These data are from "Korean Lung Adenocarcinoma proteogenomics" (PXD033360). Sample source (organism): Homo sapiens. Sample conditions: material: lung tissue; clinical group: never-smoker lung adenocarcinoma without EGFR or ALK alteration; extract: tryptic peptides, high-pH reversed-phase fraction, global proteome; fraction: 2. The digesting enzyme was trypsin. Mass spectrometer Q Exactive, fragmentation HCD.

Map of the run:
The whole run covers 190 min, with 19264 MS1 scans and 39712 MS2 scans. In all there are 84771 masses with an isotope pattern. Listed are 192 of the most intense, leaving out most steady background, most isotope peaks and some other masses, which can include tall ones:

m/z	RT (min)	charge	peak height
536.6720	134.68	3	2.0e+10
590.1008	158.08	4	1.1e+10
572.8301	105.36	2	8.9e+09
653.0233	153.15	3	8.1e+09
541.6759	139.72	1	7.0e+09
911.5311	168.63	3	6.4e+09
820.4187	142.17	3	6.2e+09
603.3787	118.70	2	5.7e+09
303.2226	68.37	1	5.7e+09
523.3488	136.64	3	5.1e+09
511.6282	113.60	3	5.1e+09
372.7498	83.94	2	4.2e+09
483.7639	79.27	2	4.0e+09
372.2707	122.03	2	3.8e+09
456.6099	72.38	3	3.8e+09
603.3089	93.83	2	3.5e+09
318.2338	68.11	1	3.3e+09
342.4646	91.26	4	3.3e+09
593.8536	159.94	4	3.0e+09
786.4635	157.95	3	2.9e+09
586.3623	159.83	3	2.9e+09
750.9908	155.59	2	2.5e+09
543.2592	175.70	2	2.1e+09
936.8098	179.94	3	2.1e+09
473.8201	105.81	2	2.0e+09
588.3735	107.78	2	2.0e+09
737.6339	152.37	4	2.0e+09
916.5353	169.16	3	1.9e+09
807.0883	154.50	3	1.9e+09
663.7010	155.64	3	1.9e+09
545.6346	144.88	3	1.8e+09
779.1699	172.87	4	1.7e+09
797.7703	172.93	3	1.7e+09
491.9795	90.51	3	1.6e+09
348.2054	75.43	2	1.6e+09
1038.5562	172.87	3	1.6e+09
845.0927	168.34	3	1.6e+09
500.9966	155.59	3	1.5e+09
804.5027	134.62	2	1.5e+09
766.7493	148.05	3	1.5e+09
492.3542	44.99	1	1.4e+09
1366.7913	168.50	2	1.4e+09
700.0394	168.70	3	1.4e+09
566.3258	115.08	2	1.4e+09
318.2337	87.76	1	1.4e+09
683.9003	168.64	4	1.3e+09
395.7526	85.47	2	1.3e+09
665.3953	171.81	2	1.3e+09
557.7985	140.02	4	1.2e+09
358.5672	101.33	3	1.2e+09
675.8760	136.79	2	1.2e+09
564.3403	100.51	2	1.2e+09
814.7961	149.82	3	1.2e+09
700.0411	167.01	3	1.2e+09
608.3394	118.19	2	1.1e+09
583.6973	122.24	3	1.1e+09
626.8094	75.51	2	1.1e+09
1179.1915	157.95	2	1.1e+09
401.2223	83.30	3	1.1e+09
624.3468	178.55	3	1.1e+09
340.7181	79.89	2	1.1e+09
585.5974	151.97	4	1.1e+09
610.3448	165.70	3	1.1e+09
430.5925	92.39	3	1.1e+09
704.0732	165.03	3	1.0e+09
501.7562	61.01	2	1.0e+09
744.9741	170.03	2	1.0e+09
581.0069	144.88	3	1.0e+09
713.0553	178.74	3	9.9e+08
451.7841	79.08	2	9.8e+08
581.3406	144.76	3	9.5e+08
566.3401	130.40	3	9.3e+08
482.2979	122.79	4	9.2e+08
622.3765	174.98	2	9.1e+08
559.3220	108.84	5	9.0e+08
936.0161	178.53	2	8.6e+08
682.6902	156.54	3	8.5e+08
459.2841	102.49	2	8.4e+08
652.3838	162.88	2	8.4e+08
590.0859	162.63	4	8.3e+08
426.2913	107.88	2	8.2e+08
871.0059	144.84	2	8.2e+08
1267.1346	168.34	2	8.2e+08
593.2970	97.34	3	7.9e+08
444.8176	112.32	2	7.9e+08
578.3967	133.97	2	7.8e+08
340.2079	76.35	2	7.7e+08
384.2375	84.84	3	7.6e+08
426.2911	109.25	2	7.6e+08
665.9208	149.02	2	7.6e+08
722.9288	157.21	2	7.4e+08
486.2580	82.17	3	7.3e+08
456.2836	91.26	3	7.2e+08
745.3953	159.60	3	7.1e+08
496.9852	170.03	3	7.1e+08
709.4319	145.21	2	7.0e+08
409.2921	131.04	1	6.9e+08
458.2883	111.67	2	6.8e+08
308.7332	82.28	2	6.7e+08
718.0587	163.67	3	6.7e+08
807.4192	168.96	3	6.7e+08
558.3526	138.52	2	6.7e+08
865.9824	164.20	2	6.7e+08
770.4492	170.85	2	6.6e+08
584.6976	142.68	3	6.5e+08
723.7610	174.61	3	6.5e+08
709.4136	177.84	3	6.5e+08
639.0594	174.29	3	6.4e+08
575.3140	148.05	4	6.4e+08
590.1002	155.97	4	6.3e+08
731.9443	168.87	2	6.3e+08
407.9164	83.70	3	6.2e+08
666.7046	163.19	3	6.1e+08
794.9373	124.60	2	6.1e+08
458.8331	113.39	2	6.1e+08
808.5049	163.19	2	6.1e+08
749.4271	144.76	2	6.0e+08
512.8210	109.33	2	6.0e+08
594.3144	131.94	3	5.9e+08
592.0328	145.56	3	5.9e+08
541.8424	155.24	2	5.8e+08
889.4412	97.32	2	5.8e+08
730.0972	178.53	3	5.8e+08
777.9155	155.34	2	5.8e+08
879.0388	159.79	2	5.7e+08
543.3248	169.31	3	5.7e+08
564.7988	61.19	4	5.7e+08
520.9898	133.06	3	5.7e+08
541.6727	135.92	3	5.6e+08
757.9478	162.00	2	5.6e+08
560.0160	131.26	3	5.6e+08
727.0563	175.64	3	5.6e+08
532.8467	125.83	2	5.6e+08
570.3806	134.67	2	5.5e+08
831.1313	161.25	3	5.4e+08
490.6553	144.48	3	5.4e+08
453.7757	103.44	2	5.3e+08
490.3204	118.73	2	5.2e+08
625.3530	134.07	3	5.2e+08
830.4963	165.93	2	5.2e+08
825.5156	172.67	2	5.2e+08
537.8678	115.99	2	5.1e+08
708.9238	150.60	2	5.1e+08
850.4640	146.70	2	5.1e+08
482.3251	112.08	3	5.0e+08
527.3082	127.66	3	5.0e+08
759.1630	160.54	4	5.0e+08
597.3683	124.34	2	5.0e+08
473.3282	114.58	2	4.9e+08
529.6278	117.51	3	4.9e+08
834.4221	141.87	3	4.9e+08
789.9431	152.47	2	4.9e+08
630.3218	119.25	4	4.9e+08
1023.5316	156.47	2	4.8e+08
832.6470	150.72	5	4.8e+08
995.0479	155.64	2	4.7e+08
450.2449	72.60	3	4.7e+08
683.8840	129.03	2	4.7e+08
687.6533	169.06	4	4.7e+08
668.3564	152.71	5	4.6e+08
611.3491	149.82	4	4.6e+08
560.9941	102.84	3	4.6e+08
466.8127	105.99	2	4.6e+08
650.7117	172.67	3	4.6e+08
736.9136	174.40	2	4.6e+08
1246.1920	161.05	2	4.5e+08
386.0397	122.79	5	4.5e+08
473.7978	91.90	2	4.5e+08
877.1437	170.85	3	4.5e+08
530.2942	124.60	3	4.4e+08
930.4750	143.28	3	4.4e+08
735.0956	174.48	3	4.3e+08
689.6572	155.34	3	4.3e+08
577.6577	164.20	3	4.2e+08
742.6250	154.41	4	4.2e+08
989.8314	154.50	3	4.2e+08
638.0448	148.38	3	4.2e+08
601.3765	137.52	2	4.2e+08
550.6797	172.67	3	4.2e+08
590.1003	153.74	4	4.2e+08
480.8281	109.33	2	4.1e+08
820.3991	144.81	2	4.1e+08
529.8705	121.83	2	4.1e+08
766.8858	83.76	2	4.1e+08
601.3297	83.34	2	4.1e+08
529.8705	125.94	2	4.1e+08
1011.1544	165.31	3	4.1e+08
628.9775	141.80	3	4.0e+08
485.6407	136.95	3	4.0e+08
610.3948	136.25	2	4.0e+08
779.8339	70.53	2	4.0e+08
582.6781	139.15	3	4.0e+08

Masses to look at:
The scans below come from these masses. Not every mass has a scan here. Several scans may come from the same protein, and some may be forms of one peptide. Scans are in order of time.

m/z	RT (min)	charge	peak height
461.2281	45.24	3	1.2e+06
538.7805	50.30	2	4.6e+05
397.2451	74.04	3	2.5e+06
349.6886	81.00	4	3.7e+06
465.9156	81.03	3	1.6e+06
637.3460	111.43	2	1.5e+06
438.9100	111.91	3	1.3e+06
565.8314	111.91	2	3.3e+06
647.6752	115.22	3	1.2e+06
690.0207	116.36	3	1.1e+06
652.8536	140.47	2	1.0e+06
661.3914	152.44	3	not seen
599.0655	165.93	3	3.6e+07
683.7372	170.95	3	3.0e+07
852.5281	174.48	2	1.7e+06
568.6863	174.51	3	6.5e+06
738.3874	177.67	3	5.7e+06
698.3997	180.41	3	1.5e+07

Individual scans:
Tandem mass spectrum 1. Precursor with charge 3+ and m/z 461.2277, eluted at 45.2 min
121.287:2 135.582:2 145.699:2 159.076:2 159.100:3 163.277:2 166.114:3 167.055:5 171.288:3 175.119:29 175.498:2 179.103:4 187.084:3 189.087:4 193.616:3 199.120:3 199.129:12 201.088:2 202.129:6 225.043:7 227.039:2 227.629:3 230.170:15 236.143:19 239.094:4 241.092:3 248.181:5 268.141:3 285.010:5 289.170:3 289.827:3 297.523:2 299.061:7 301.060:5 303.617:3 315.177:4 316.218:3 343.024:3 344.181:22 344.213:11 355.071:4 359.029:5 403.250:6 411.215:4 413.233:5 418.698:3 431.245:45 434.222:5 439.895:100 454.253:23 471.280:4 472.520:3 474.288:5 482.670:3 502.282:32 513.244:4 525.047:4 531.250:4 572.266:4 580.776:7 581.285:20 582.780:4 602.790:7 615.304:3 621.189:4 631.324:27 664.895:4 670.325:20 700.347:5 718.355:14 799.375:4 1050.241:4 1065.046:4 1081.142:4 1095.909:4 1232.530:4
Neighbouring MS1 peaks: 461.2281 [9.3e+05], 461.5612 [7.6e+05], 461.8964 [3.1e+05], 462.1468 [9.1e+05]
Match: [TMT6plex]-NSAESEGM[Oxidation]RR - 99%
Protein: Xaa-Pro aminopeptidase 1 (XPNPEP1, Q9NQW7)
Fragment ions:
p-CH4SO³⁺ 439.90
b2 431.25
b3 502.28
y1 175.12
b4 631.32
y4-CH4SO²⁺ 236.14
cleaved tag 230.17
b5 718.36
b1 344.21
a2 403.25
a3 474.29
b2-H2O 413.23
b5-H2O 700.35
y4-CH4SO 471.28
a1 316.22
y4²⁺ 268.14
y2²⁺ 166.11

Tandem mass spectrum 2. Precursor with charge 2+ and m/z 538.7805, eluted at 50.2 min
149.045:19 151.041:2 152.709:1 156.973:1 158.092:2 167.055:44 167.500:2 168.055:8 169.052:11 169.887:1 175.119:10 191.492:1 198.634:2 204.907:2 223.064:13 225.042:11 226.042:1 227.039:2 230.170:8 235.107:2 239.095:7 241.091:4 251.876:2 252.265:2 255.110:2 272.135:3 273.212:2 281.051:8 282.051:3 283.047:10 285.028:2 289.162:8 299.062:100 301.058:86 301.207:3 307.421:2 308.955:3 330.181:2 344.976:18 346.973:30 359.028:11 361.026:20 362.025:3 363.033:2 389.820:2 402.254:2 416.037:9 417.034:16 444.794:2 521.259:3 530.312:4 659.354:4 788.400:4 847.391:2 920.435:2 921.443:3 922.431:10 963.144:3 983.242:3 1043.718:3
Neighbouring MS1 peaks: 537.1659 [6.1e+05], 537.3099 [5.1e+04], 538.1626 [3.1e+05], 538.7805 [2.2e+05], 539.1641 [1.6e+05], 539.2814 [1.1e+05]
Match: [TMT6plex]-ATQEENR - 90%
Protein: Transforming acidic coiled-coil-containing protein 3 (TACC3, Q9Y6A5)
Fragment ions:
y1 175.12
y2 289.16
cleaved tag 230.17
b5 788.40
b4 659.35
b3 530.31
b1 301.21
y2-NH3 272.14
b2 402.25
a1 273.21
y1-NH3 158.09

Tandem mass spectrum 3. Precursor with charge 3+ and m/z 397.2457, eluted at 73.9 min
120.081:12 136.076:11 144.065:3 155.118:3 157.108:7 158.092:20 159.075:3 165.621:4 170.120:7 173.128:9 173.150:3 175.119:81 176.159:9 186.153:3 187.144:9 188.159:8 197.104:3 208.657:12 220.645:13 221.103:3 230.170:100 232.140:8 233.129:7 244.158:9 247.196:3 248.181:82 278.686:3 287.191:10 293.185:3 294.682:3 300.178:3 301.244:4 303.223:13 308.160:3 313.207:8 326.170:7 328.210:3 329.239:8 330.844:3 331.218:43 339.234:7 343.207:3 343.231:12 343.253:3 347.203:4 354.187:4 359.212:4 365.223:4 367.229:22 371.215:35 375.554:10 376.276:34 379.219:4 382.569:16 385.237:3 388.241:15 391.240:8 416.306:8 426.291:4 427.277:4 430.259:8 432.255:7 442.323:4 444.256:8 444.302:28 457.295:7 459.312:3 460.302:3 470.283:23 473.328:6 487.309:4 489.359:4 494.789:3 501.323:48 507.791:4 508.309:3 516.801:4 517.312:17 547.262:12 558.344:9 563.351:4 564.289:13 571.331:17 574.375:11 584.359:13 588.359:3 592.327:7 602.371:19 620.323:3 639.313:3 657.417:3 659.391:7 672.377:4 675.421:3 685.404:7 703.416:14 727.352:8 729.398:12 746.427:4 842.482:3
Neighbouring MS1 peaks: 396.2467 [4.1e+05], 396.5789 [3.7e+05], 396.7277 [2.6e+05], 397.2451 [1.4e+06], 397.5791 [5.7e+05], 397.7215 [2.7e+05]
Match: [TMT6plex]-TIGTTVGRR - 99%
Protein: Fos-related antigen 2 (FOSL2, P15408)
Fragment ions:
cleaved tag 230.17
y1 175.12
b3 501.32
b1 331.22
y3-NH3 371.22
b2 444.30
y4-NH3 470.28
y1-NH3 158.09
b4 602.37
y5-NH3 571.33
y3 388.24
b5 703.42
b4-H2O 584.36
a1 303.22
y7-NH3 729.40
a4 574.38
y4²⁺ 244.16
a2 416.31
y8²⁺ 430.26
y2-H2O 313.21
p-H2O³⁺ 391.24
y1-H2O 157.11
b5-H2O 685.40
a3 473.33
y7 746.43
b2-H2O 426.29
y4 487.31
y6-NH3 672.38
y5 588.36
y5²⁺ 294.68
a5 675.42
internal GT 159.08
b8²⁺ 508.31
y8-NH3 842.48

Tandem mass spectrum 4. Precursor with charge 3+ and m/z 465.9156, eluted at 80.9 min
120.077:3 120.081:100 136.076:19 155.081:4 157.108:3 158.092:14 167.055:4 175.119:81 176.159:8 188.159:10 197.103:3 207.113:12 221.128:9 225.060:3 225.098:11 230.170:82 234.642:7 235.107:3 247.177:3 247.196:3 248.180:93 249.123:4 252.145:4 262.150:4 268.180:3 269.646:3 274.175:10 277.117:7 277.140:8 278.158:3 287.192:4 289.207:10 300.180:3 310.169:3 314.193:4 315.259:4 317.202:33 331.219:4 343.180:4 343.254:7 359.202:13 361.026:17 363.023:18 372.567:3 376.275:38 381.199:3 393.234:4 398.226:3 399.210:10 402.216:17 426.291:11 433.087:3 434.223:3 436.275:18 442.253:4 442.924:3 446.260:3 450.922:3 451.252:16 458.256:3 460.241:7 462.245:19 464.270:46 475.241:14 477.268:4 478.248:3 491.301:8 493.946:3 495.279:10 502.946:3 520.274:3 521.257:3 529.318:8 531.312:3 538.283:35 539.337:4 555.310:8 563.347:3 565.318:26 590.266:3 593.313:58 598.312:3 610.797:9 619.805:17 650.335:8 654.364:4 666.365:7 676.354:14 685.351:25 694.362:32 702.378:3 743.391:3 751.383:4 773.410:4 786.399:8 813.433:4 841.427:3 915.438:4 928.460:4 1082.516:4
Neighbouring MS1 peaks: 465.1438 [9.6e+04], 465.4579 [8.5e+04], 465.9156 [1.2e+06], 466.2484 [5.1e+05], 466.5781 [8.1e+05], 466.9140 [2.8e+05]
Match: [TMT6plex]-SFETFSHRR - 99%
Protein: Aldehyde dehydrogenase, dimeric NADP-preferring (ALDH3A1, P30838)
Fragment ions:
immonium F 120.08
cleaved tag 230.17
y1 175.12
b3 593.31
b2 464.27
y4-NH3 538.28
b1 317.20
b4 694.36
a3 565.32
y5-NH3 685.35
a2 436.28
y6²⁺ 402.22
y3-NH3 451.25
y1-NH3 158.09
b4-H2O 676.35
internal FS-CO 207.11
internal SH 225.10
a1 289.21
internal TF-CO 221.13
y4 555.31
y6-NH3 786.40
y3²⁺ 234.64
p-NH3³⁺ 460.24
a4 666.37
internal FE 277.12
internal TF 249.12
a5 813.43
y2-NH3 314.19
y7-NH3 915.44
y2 331.22
b6 928.46
y5-NH3²⁺ 343.18
b5 841.43
y4-NH3²⁺ 269.65
y4²⁺ 278.16
internal SHR 381.20
internal SH-CO 197.10
y5 702.38
internal FS 235.11
y1-H2O 157.11
b2-H2O 446.26

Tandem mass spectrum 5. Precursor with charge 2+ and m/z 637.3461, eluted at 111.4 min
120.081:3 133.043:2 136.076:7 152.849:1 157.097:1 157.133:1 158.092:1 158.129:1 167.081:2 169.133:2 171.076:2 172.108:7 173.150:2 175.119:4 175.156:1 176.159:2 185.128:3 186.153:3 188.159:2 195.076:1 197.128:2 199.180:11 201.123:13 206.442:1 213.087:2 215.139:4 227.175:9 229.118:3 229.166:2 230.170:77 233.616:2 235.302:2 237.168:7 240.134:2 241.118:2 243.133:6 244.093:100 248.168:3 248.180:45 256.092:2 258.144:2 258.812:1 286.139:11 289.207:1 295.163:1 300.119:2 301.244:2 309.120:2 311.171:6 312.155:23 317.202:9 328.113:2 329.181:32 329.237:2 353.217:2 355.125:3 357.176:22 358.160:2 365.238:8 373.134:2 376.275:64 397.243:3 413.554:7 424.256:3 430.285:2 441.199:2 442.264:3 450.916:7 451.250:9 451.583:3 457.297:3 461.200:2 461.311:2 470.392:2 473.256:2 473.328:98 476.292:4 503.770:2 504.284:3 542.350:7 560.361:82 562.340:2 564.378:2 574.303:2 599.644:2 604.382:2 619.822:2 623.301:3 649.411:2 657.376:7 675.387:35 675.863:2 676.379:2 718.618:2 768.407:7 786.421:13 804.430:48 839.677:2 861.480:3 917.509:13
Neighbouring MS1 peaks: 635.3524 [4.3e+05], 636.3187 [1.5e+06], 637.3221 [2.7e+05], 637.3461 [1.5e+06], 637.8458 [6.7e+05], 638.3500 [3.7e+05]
Match: AGDLLEDSPK[TMT6plex] - 99%
Protein: Hepatoma-derived growth factor (HDGF, P51858)
Fragment ions:
b3 244.09
y2 473.33
y3 560.36
cleaved tag 230.17
y1 376.28
y5 804.43
y4 675.39
a4 329.18
b4 357.18
y6 917.51
y5-H2O 786.42
internal DL-CO 201.12
internal GDL 286.14
internal LL-CO 199.18
internal LL 227.18
y3-H2O 542.35
y4-H2O 657.38
internal LE 243.13
internal LE-CO 215.14
internal DL 229.12
internal LED 358.16
internal DSP 300.12

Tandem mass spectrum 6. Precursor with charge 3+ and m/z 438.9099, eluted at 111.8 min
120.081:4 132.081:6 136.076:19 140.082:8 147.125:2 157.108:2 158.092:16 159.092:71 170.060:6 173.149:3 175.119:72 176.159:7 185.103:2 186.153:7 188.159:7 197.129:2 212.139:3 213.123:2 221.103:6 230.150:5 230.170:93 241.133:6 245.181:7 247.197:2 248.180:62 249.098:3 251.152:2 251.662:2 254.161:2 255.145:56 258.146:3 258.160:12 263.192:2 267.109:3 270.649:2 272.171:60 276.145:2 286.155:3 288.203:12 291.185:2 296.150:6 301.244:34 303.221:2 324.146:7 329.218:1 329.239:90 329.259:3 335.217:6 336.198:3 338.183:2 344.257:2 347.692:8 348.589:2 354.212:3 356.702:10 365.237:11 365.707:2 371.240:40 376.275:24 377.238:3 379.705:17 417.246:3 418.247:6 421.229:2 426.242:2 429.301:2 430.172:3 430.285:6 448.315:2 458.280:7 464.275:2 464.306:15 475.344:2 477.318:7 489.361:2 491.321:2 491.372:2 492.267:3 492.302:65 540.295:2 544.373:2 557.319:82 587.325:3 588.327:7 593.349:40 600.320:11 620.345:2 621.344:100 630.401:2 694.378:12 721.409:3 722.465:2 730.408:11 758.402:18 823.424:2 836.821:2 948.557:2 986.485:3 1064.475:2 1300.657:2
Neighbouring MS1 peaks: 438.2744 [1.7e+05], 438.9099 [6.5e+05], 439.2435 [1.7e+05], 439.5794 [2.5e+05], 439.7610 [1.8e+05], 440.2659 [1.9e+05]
Match: [TMT6plex]-VYEHWVPR - 99%
Protein: UDP-glucose 6-dehydrogenase (UGDH, O60701)
Fragment ions:
b3 621.34
cleaved tag 230.17
b1 329.24
y4 557.32
y1 175.12
immonium W 159.09
b2 492.30
y2 272.17
y2-NH3 255.15
a3 593.35
y3 371.24
a1 301.24
immonium Y 136.08
b4 758.40
b4²⁺ 379.71
y1-NH3 158.09
a2 464.31
internal WV-CO 258.16
y5 694.38
a4 730.41
y5²⁺ 347.69
internal HW 324.15
internal HW-CO 296.15
y7 986.49
internal WV 286.16
y3-NH3 354.21
internal EH 267.11
internal EH-H2O 249.10
internal YEH 430.17
y6 823.42
y4-NH3 540.30
y2-H2O 254.16
internal VP 197.13
y1-H2O 157.11
y4-NH3²⁺ 270.65

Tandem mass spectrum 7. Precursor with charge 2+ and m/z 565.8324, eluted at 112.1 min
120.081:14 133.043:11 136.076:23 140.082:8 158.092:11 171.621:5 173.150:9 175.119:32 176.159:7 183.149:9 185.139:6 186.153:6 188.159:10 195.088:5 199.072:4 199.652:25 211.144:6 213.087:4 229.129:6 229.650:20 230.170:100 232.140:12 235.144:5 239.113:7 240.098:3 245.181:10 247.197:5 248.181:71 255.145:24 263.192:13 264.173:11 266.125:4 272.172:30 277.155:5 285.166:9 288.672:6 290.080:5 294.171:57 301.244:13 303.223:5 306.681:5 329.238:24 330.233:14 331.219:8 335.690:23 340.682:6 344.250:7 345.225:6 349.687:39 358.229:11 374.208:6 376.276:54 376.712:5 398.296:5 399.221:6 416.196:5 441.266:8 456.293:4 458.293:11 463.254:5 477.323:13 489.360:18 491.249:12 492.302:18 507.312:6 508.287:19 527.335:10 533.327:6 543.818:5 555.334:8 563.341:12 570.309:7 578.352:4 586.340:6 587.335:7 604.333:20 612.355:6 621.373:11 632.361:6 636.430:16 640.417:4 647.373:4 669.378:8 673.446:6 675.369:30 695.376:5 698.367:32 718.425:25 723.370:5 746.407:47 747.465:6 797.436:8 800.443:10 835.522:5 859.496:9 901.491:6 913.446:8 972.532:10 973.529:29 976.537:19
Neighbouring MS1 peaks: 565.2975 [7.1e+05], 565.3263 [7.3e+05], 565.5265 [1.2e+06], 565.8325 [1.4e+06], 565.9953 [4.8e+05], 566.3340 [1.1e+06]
Match: [TMT6plex]-TC[Carbamidomethyl]IAAIPR - 99%
Protein: Protein furry homolog-like (FRYL, O94915)
Fragment ions:
cleaved tag 230.17
b5 746.41
y1 175.12
y2 272.17
b4 675.37
y2-NH3 255.15
b3 604.33
b2 491.25
immonium C(cam) 133.04
y1-NH3 158.09
y7 800.44
y5 527.34
b6 859.50
b1 331.22
a2 463.25
internal C[Carbamidomethyl]IAA 416.20
a1 303.22
a4 647.37
y6 640.42
y4 456.29

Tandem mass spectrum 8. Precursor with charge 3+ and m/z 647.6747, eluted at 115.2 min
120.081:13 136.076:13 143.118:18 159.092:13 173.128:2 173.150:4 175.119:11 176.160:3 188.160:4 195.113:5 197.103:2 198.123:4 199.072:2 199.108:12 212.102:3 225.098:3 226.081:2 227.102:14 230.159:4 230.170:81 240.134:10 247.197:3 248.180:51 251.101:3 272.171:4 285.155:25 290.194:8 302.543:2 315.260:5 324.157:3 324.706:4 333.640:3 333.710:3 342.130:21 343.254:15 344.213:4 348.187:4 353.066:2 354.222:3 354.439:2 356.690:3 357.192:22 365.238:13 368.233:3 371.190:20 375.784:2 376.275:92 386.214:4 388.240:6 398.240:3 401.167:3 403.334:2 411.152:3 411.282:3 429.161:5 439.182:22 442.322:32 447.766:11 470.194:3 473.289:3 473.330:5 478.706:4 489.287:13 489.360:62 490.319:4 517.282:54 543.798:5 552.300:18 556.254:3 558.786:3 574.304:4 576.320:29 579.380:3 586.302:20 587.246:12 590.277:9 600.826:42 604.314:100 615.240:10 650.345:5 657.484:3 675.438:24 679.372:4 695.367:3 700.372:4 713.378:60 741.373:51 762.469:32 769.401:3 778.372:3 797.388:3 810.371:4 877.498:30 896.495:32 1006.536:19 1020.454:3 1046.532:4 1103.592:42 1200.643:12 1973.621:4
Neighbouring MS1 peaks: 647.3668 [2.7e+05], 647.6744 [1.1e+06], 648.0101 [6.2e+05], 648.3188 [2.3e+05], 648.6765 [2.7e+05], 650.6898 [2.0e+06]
Match: [TMT6plex]-GTESHPPEDSWLK[TMT6plex] - 99%
Protein: TGF-beta-activated kinase 1 and MAP3K7-binding protein 1 (TAB1, Q15750)
Fragment ions:
b4 604.31
y1 376.28
cleaved tag 230.17
y2 489.36
a5 713.38
b3 517.28
b5 741.37
y8²⁺ 600.83
y7 1103.59
y4 762.47
y5 877.50
a4 576.32
y3 675.44
internal PPED 439.18
internal PED 342.13
b4-H2O 586.30
b5²⁺ 371.19
y6 1006.54
y7²⁺ 552.30
internal PE 227.10
immonium W 159.09
a3 489.29
internal PE-CO 199.11
y8 1200.64
internal PEDSW 615.24
b9²⁺ 590.28
b2 388.24
internal PP 195.11
internal PEDS 429.16
internal SH 225.10
internal PPE 324.16
internal SH-CO 197.10

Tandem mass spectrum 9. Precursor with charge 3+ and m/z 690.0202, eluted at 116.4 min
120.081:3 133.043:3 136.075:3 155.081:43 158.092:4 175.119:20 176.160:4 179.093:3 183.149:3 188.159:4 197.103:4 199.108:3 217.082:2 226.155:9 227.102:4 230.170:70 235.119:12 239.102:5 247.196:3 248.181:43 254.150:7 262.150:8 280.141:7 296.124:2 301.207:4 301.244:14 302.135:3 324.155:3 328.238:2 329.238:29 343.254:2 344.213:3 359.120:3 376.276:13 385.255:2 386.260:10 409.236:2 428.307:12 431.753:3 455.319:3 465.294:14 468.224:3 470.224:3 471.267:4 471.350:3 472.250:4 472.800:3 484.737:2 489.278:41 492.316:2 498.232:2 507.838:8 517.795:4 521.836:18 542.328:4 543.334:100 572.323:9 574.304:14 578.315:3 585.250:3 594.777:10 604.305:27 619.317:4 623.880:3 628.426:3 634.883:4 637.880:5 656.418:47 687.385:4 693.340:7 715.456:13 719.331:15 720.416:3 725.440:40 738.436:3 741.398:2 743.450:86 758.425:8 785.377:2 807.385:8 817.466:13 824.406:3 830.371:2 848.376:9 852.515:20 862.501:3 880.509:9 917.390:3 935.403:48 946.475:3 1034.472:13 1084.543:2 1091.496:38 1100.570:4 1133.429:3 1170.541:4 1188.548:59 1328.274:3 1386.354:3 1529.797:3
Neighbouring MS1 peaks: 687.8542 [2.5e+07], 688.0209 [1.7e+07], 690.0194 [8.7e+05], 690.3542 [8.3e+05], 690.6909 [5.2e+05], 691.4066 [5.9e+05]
Match: [TMT6plex]-VVDLSHPGVSEDDQVSR - 99%
Protein: UDP-glucose 6-dehydrogenase (UGDH, O60701)
Fragment ions:
b3 543.33
b5 743.45
cleaved tag 230.17
y11 1188.55
y8 935.40
b4 656.42
internal PG 155.08
y4 489.28
b5-H2O 725.44
y10 1091.50
b1 329.24
y5 604.31
a6 852.52
y1 175.12
y6 719.33
a1 301.24
y9 1034.47
a5 715.46
b2 428.31
internal HP 235.12
y11²⁺ 594.78
b6 880.51
y7 848.38
y2 262.15
internal PGV 254.15
y4-H2O 471.27
y11-H2O 1170.54
y1-NH3 158.09
b8²⁺ 517.80
y4-NH3 472.25
b6-H2O 862.50
y8-H2O 917.39
internal DDQ 359.12
a4 628.43
internal PGVSE 470.22
b6-H2O²⁺ 431.75
internal PGVSED 585.25
y7-H2O 830.37
internal SE 217.08

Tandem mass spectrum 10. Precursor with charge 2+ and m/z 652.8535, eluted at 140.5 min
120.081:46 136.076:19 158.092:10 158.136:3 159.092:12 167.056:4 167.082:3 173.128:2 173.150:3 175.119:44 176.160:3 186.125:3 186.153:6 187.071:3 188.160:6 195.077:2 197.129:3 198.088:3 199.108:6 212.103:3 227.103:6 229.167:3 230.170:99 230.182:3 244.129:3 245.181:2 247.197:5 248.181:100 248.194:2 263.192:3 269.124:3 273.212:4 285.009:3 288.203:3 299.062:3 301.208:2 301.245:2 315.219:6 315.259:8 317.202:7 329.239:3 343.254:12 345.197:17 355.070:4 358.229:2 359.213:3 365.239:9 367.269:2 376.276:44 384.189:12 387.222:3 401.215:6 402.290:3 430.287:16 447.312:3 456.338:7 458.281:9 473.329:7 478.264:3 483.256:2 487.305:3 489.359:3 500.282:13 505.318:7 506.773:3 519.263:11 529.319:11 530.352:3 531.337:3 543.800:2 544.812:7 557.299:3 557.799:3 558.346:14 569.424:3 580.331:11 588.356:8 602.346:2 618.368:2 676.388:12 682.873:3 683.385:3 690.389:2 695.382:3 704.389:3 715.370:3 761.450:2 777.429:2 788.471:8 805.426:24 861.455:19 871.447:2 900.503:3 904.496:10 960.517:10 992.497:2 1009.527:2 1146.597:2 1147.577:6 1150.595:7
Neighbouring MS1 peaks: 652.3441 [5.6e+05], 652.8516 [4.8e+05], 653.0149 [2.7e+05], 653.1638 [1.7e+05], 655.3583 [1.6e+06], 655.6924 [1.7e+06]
Match: [TMT6plex]-DLAFEVPER - 99%
Protein: KAT8 regulatory NSL complex subunit 3 (KANSL3, Q9P2N6)
Fragment ions:
cleaved tag 230.17
immonium F 120.08
y1 175.12
b5 805.43
b1 345.20
a2 430.29
y4 500.28
y3-NH3 384.19
b4 676.39
b3 529.32
b6 904.50
y1-NH3 158.09
y8 960.52
b2 458.28
a1 317.20
y3 401.22
y4-NH3 483.26
a5 777.43

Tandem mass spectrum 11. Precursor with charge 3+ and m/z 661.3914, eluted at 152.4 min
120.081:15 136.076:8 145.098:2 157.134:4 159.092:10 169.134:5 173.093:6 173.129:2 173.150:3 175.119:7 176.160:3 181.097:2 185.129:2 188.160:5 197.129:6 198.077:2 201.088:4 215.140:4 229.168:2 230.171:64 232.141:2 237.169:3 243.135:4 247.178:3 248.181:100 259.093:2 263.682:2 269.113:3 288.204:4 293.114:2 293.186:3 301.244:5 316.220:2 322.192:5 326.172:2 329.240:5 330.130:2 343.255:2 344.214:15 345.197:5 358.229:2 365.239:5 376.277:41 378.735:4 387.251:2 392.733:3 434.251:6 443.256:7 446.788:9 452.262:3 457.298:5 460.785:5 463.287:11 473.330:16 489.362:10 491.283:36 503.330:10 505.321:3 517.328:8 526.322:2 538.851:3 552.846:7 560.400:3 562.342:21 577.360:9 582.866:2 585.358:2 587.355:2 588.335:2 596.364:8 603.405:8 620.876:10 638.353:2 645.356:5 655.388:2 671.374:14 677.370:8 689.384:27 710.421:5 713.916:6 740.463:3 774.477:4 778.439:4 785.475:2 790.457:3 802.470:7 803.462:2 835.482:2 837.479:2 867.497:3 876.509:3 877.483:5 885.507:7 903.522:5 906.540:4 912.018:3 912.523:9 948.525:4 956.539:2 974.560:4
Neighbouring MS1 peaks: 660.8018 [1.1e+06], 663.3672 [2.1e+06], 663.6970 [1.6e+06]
Match: no peptide assigned

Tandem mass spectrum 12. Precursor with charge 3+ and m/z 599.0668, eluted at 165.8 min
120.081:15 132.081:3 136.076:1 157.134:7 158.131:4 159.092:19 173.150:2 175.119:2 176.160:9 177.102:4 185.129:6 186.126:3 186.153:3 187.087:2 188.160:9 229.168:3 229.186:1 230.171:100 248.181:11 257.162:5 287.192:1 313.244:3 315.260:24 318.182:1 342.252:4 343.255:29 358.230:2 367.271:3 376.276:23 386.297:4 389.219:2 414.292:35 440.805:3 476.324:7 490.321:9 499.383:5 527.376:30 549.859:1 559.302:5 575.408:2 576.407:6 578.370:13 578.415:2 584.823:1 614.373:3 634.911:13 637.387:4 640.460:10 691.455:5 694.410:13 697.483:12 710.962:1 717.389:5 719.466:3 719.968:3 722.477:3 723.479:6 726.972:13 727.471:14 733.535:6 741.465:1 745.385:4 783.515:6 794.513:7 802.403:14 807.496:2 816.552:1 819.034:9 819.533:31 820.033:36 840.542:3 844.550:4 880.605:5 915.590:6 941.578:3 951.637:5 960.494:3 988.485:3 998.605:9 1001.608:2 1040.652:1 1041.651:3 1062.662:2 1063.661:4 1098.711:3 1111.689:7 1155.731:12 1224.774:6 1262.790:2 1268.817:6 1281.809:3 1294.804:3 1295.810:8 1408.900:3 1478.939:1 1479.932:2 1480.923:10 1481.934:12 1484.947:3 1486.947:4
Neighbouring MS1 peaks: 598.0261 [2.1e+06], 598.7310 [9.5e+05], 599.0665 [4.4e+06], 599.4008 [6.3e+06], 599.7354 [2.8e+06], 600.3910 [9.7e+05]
Match: [TMT6plex]-IAILGFAFK[TMT6plex]K[TMT6plex] - 99%
Protein: UDP-glucose 6-dehydrogenase (UGDH, O60701)
Fragment ions:
cleaved tag 230.17
b2 414.29
b3 527.38
b1 343.26
a1 315.26
y1 376.28
immonium F 120.08
y9²⁺ M+1 727.47
y7²⁺ 634.91
y9²⁺ 726.97
y6²⁺ 578.37
b5 697.48
y6 1155.73
b4 640.46
y4²⁺ 476.32
b7 915.59
y2 733.54
y7 1268.82
y4 951.64
y3 880.61
y8²⁺ 691.46
a3 499.38
b6 844.55
a2 386.30
y3²⁺ 440.81
y5 1098.71
y2²⁺ 367.27
internal LGFA 389.22
b8 1062.66
y5²⁺ 549.86
internal LGF 318.18
a6 816.55

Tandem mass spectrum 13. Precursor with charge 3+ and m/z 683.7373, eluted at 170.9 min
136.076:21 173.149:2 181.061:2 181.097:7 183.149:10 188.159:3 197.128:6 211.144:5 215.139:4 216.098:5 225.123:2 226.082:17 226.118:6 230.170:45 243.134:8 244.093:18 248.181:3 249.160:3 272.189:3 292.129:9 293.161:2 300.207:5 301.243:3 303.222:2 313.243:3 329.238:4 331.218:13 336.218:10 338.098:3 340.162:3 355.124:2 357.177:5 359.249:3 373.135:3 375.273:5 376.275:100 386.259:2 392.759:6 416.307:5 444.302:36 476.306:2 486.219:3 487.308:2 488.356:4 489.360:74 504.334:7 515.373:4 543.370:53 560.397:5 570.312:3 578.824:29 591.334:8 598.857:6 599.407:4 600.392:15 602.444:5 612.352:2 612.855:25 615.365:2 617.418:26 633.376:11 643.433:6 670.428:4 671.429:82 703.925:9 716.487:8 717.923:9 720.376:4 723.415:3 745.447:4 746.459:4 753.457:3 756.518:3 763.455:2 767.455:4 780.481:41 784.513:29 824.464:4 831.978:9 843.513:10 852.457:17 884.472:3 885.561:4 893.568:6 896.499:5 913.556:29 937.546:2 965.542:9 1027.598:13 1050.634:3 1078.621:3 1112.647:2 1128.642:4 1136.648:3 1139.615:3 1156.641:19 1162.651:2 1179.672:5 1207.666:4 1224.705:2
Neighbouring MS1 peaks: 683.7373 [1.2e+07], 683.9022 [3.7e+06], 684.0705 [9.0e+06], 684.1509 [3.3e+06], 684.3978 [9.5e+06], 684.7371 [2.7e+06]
Match: [TMT6plex]-TIVQLENEIYQIK[TMT6plex] - 99%
Protein: Pre-mRNA-splicing factor SPF27 (BCAS2, O75934)
Fragment ions:
y1 376.28
b4 671.43
y2 489.36
b3 543.37
cleaved tag 230.17
y4 780.48
b2 444.30
b5 784.51
b6 913.56
y3 617.42
immonium Y 136.08
b8 1156.64
internal EN 244.09
internal EN-H2O 226.08
y3-NH3 600.39
b1 331.22
b7 1027.60
internal YQ 292.13
internal LE 243.13
a4 643.43
y5 893.57
internal LEN 357.18
a2 416.31
internal EN-CO 216.10
internal LE-CO 215.14
a3 515.37
a8 1128.64
a6 885.56
y3-H2O 599.41
b8-NH3 1139.62
y7 1136.65
internal ENE 373.14
y1-NH3 359.25
a5 756.52
internal LENE 486.22
internal ENE-H2O 355.12
internal LE-H2O 225.12
y4-NH3 763.46
a1 303.22

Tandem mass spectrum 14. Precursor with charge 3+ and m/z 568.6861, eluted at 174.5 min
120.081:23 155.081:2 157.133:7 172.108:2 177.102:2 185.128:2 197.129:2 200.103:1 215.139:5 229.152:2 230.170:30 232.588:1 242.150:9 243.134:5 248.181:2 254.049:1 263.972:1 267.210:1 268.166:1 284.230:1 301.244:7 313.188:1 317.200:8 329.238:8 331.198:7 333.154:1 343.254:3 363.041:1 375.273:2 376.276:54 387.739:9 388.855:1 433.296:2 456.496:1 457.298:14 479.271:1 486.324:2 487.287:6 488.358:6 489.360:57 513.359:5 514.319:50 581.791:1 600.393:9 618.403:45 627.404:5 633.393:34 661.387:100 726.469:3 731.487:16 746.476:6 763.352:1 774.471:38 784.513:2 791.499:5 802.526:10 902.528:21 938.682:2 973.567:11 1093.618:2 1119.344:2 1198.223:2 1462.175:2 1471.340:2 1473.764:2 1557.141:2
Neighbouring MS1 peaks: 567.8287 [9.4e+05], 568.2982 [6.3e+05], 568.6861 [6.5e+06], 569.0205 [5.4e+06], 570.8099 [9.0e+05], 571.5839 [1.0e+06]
Match: [TMT6plex]-VQGFLQALELK[TMT6plex] - 99%
Protein: Dehydrodolichyl diphosphate synthase complex subunit DHDDS (DHDDS, Q86SQ9)
Fragment ions:
b4 661.39
y2 489.36
y1 376.28
b3 514.32
y3 618.40
b5 774.47
a4 633.39
cleaved tag 230.17
immonium F 120.08
b6 902.53
y4 731.49
b2 457.30
b7 973.57
y5 802.53
y3-H2O 600.39
internal LQ 242.15
b1 329.24
a1 301.24
internal AL-CO 157.13
a5 746.48
internal LE 243.13
internal LE-CO 215.14
a3 486.32
internal AL 185.13
y5-H2O 784.51
internal QA-CO 172.11
internal QGF 333.15
internal LQA 313.19
internal QA 200.10

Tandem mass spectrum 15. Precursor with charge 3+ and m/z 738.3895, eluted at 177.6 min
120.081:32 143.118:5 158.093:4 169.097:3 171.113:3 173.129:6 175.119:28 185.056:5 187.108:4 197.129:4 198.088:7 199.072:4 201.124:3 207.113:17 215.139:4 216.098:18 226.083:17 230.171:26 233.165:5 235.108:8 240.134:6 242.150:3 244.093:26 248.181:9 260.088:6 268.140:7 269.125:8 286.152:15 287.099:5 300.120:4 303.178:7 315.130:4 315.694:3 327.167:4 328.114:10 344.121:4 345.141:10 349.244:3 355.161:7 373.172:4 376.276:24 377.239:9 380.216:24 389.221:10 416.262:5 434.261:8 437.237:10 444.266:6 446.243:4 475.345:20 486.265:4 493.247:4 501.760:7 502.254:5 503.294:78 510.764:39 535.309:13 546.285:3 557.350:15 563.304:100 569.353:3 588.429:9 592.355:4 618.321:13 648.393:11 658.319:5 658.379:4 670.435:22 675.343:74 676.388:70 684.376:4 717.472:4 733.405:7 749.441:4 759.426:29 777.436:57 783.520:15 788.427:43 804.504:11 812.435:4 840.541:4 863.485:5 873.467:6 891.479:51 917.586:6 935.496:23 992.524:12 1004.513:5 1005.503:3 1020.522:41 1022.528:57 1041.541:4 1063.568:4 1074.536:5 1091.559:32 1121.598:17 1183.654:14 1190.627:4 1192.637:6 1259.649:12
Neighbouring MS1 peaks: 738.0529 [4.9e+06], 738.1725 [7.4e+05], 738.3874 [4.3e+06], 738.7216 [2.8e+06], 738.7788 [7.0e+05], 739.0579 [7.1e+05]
Match: [TMT6plex]-FGEITNEAVSFLGDSLQR at M+1 - 99%
Protein: Protein furry homolog-like (FRYL, O94915)
Fragment ions:
b3 563.30
y4 503.29
y6 675.34
b4 676.39
b5 777.44
y9 1022.53
b6 891.48
y7 788.43
b7 1020.52
b8 1091.56
immonium F 120.08
b5-H2O 759.43
y1 175.12
internal NE 244.09
cleaved tag 230.17
y8 935.50
internal TN 216.10
y10 1121.60
internal NE-H2O 226.08
internal SF-CO 207.11
y2-NH3 286.15
a3 535.31
y5 618.32
b10-H2O 1259.65
a7 992.52
a4 648.39
internal TNE 345.14
b1 377.24
internal SF 235.11
b2 434.26
internal TN-H2O 198.09
y2 303.18
internal GDS 260.09
y11 1192.64
b6-H2O 873.47
internal SL-CO 173.13
y9-H2O 1004.51
a6 863.49
y3 416.26
b8-NH3 1074.54
y6-NH3 658.32
internal AV-CO 143.12
y1-NH3 158.09
b4-H2O 658.38
internal IT-H2O 197.13
internal LGDS 373.17
internal VS 187.11
internal NEA 315.13
a8 1063.57
y4-NH3 486.27
internal IT 215.14
b9 1190.63
a5 749.44
a1 349.24
y9-NH3 1005.50
internal LQ 242.15
internal AV 171.11
internal SL 201.12
internal VS-H2O 169.10

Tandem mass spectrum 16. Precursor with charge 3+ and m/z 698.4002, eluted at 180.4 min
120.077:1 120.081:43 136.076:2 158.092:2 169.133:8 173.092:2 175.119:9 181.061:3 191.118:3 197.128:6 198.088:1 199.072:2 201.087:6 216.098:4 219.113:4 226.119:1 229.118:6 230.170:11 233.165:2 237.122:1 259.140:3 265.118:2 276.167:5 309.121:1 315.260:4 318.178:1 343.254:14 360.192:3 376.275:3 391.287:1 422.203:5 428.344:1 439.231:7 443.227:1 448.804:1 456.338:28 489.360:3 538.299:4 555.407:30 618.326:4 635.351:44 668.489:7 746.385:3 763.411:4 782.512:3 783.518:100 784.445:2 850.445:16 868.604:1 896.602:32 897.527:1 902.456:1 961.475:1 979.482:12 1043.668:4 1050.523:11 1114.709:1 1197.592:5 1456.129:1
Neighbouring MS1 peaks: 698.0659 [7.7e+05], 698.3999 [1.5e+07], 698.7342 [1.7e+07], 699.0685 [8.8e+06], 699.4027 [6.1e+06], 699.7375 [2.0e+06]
Match: [TMT6plex]-LLVLDLFAESQPVYTR - 99%
Protein: Alpha-N-acetylglucosaminidase (NAGLU, P54802)
Fragment ions:
b5 783.52
y5 635.35
immonium F 120.08
b6 896.60
b3 555.41
b2 456.34
y7 850.45
b1 343.25
y8 979.48
cleaved tag 230.17
y9 1050.52
y1 175.12
internal PV-CO 169.13
y3 439.23
b4 668.49
internal PV 197.13
internal LD 229.12
internal AE 201.09
y2 276.17
y3-NH3 422.20
y10 1197.59
internal SQ 216.10
y5-NH3 618.33
y6 763.41
b7 1043.67
internal FA 219.11
a1 315.26
y4 538.30
internal PVY 360.19
y6-NH3 746.39
y2-NH3 259.14
internal FA-CO 191.12
internal AE-CO 173.09
y1-NH3 158.09
immonium Y 136.08
internal YT 265.12
internal SQ-H2O 198.09
a6 868.60
a2 428.34
internal QP 226.12
y5²⁺ 318.18
y8-H2O 961.48
internal YT-CO 237.12
b8 1114.71

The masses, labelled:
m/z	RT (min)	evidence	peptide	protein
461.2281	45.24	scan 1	[TMT6plex]-NSAESEGM[Oxidation]RR	XPNPEP1
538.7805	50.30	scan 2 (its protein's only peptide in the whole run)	[TMT6plex]-ATQEENR	TACC3 (rests on one peptide)
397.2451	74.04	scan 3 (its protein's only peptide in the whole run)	[TMT6plex]-TIGTTVGRR	FOSL2 (rests on one peptide)
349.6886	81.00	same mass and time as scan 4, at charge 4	[TMT6plex]-SFETFSHRR	ALDH3A1
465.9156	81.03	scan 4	[TMT6plex]-SFETFSHRR	ALDH3A1
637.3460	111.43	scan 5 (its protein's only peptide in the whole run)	AGDLLEDSPK[TMT6plex]	HDGF (rests on one peptide)
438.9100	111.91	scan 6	[TMT6plex]-VYEHWVPR	UGDH
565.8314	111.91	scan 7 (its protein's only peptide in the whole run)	[TMT6plex]-TC[Carbamidomethyl]IAAIPR	FRYL (rests on one peptide)
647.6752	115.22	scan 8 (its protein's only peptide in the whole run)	[TMT6plex]-GTESHPPEDSWLK[TMT6plex]	TAB1 (rests on one peptide)
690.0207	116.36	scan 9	[TMT6plex]-VVDLSHPGVSEDDQVSR	UGDH
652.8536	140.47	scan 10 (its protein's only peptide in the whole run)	[TMT6plex]-DLAFEVPER	KANSL3 (rests on one peptide)
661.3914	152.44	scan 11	unassigned	-
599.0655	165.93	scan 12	[TMT6plex]-IAILGFAFK[TMT6plex]K[TMT6plex]	UGDH
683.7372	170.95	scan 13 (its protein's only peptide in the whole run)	[TMT6plex]-TIVQLENEIYQIK[TMT6plex]	BCAS2 (rests on one peptide)
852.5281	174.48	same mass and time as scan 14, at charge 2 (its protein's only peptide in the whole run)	[TMT6plex]-VQGFLQALELK[TMT6plex]	DHDDS (rests on one peptide)
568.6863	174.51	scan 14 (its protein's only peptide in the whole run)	[TMT6plex]-VQGFLQALELK[TMT6plex]	DHDDS (rests on one peptide)
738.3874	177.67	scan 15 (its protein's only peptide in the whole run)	[TMT6plex]-FGEITNEAVSFLGDSLQR at M+1	FRYL (rests on one peptide)
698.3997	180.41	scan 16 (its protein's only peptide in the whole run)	[TMT6plex]-LLVLDLFAESQPVYTR	NAGLU (rests on one peptide)

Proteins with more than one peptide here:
- Scans 6, 9 and 12: 3 peptides of UDP-glucose 6-dehydrogenase (UGDH, O60701). These scans cover residues 198-205, 331-340 and 377-393 of its 494 residues.
- Scans 7 and 15: 2 peptides of Protein furry homolog-like (FRYL, O94915). These scans cover residues 559-566 and 2721-2738 of its 3013 residues.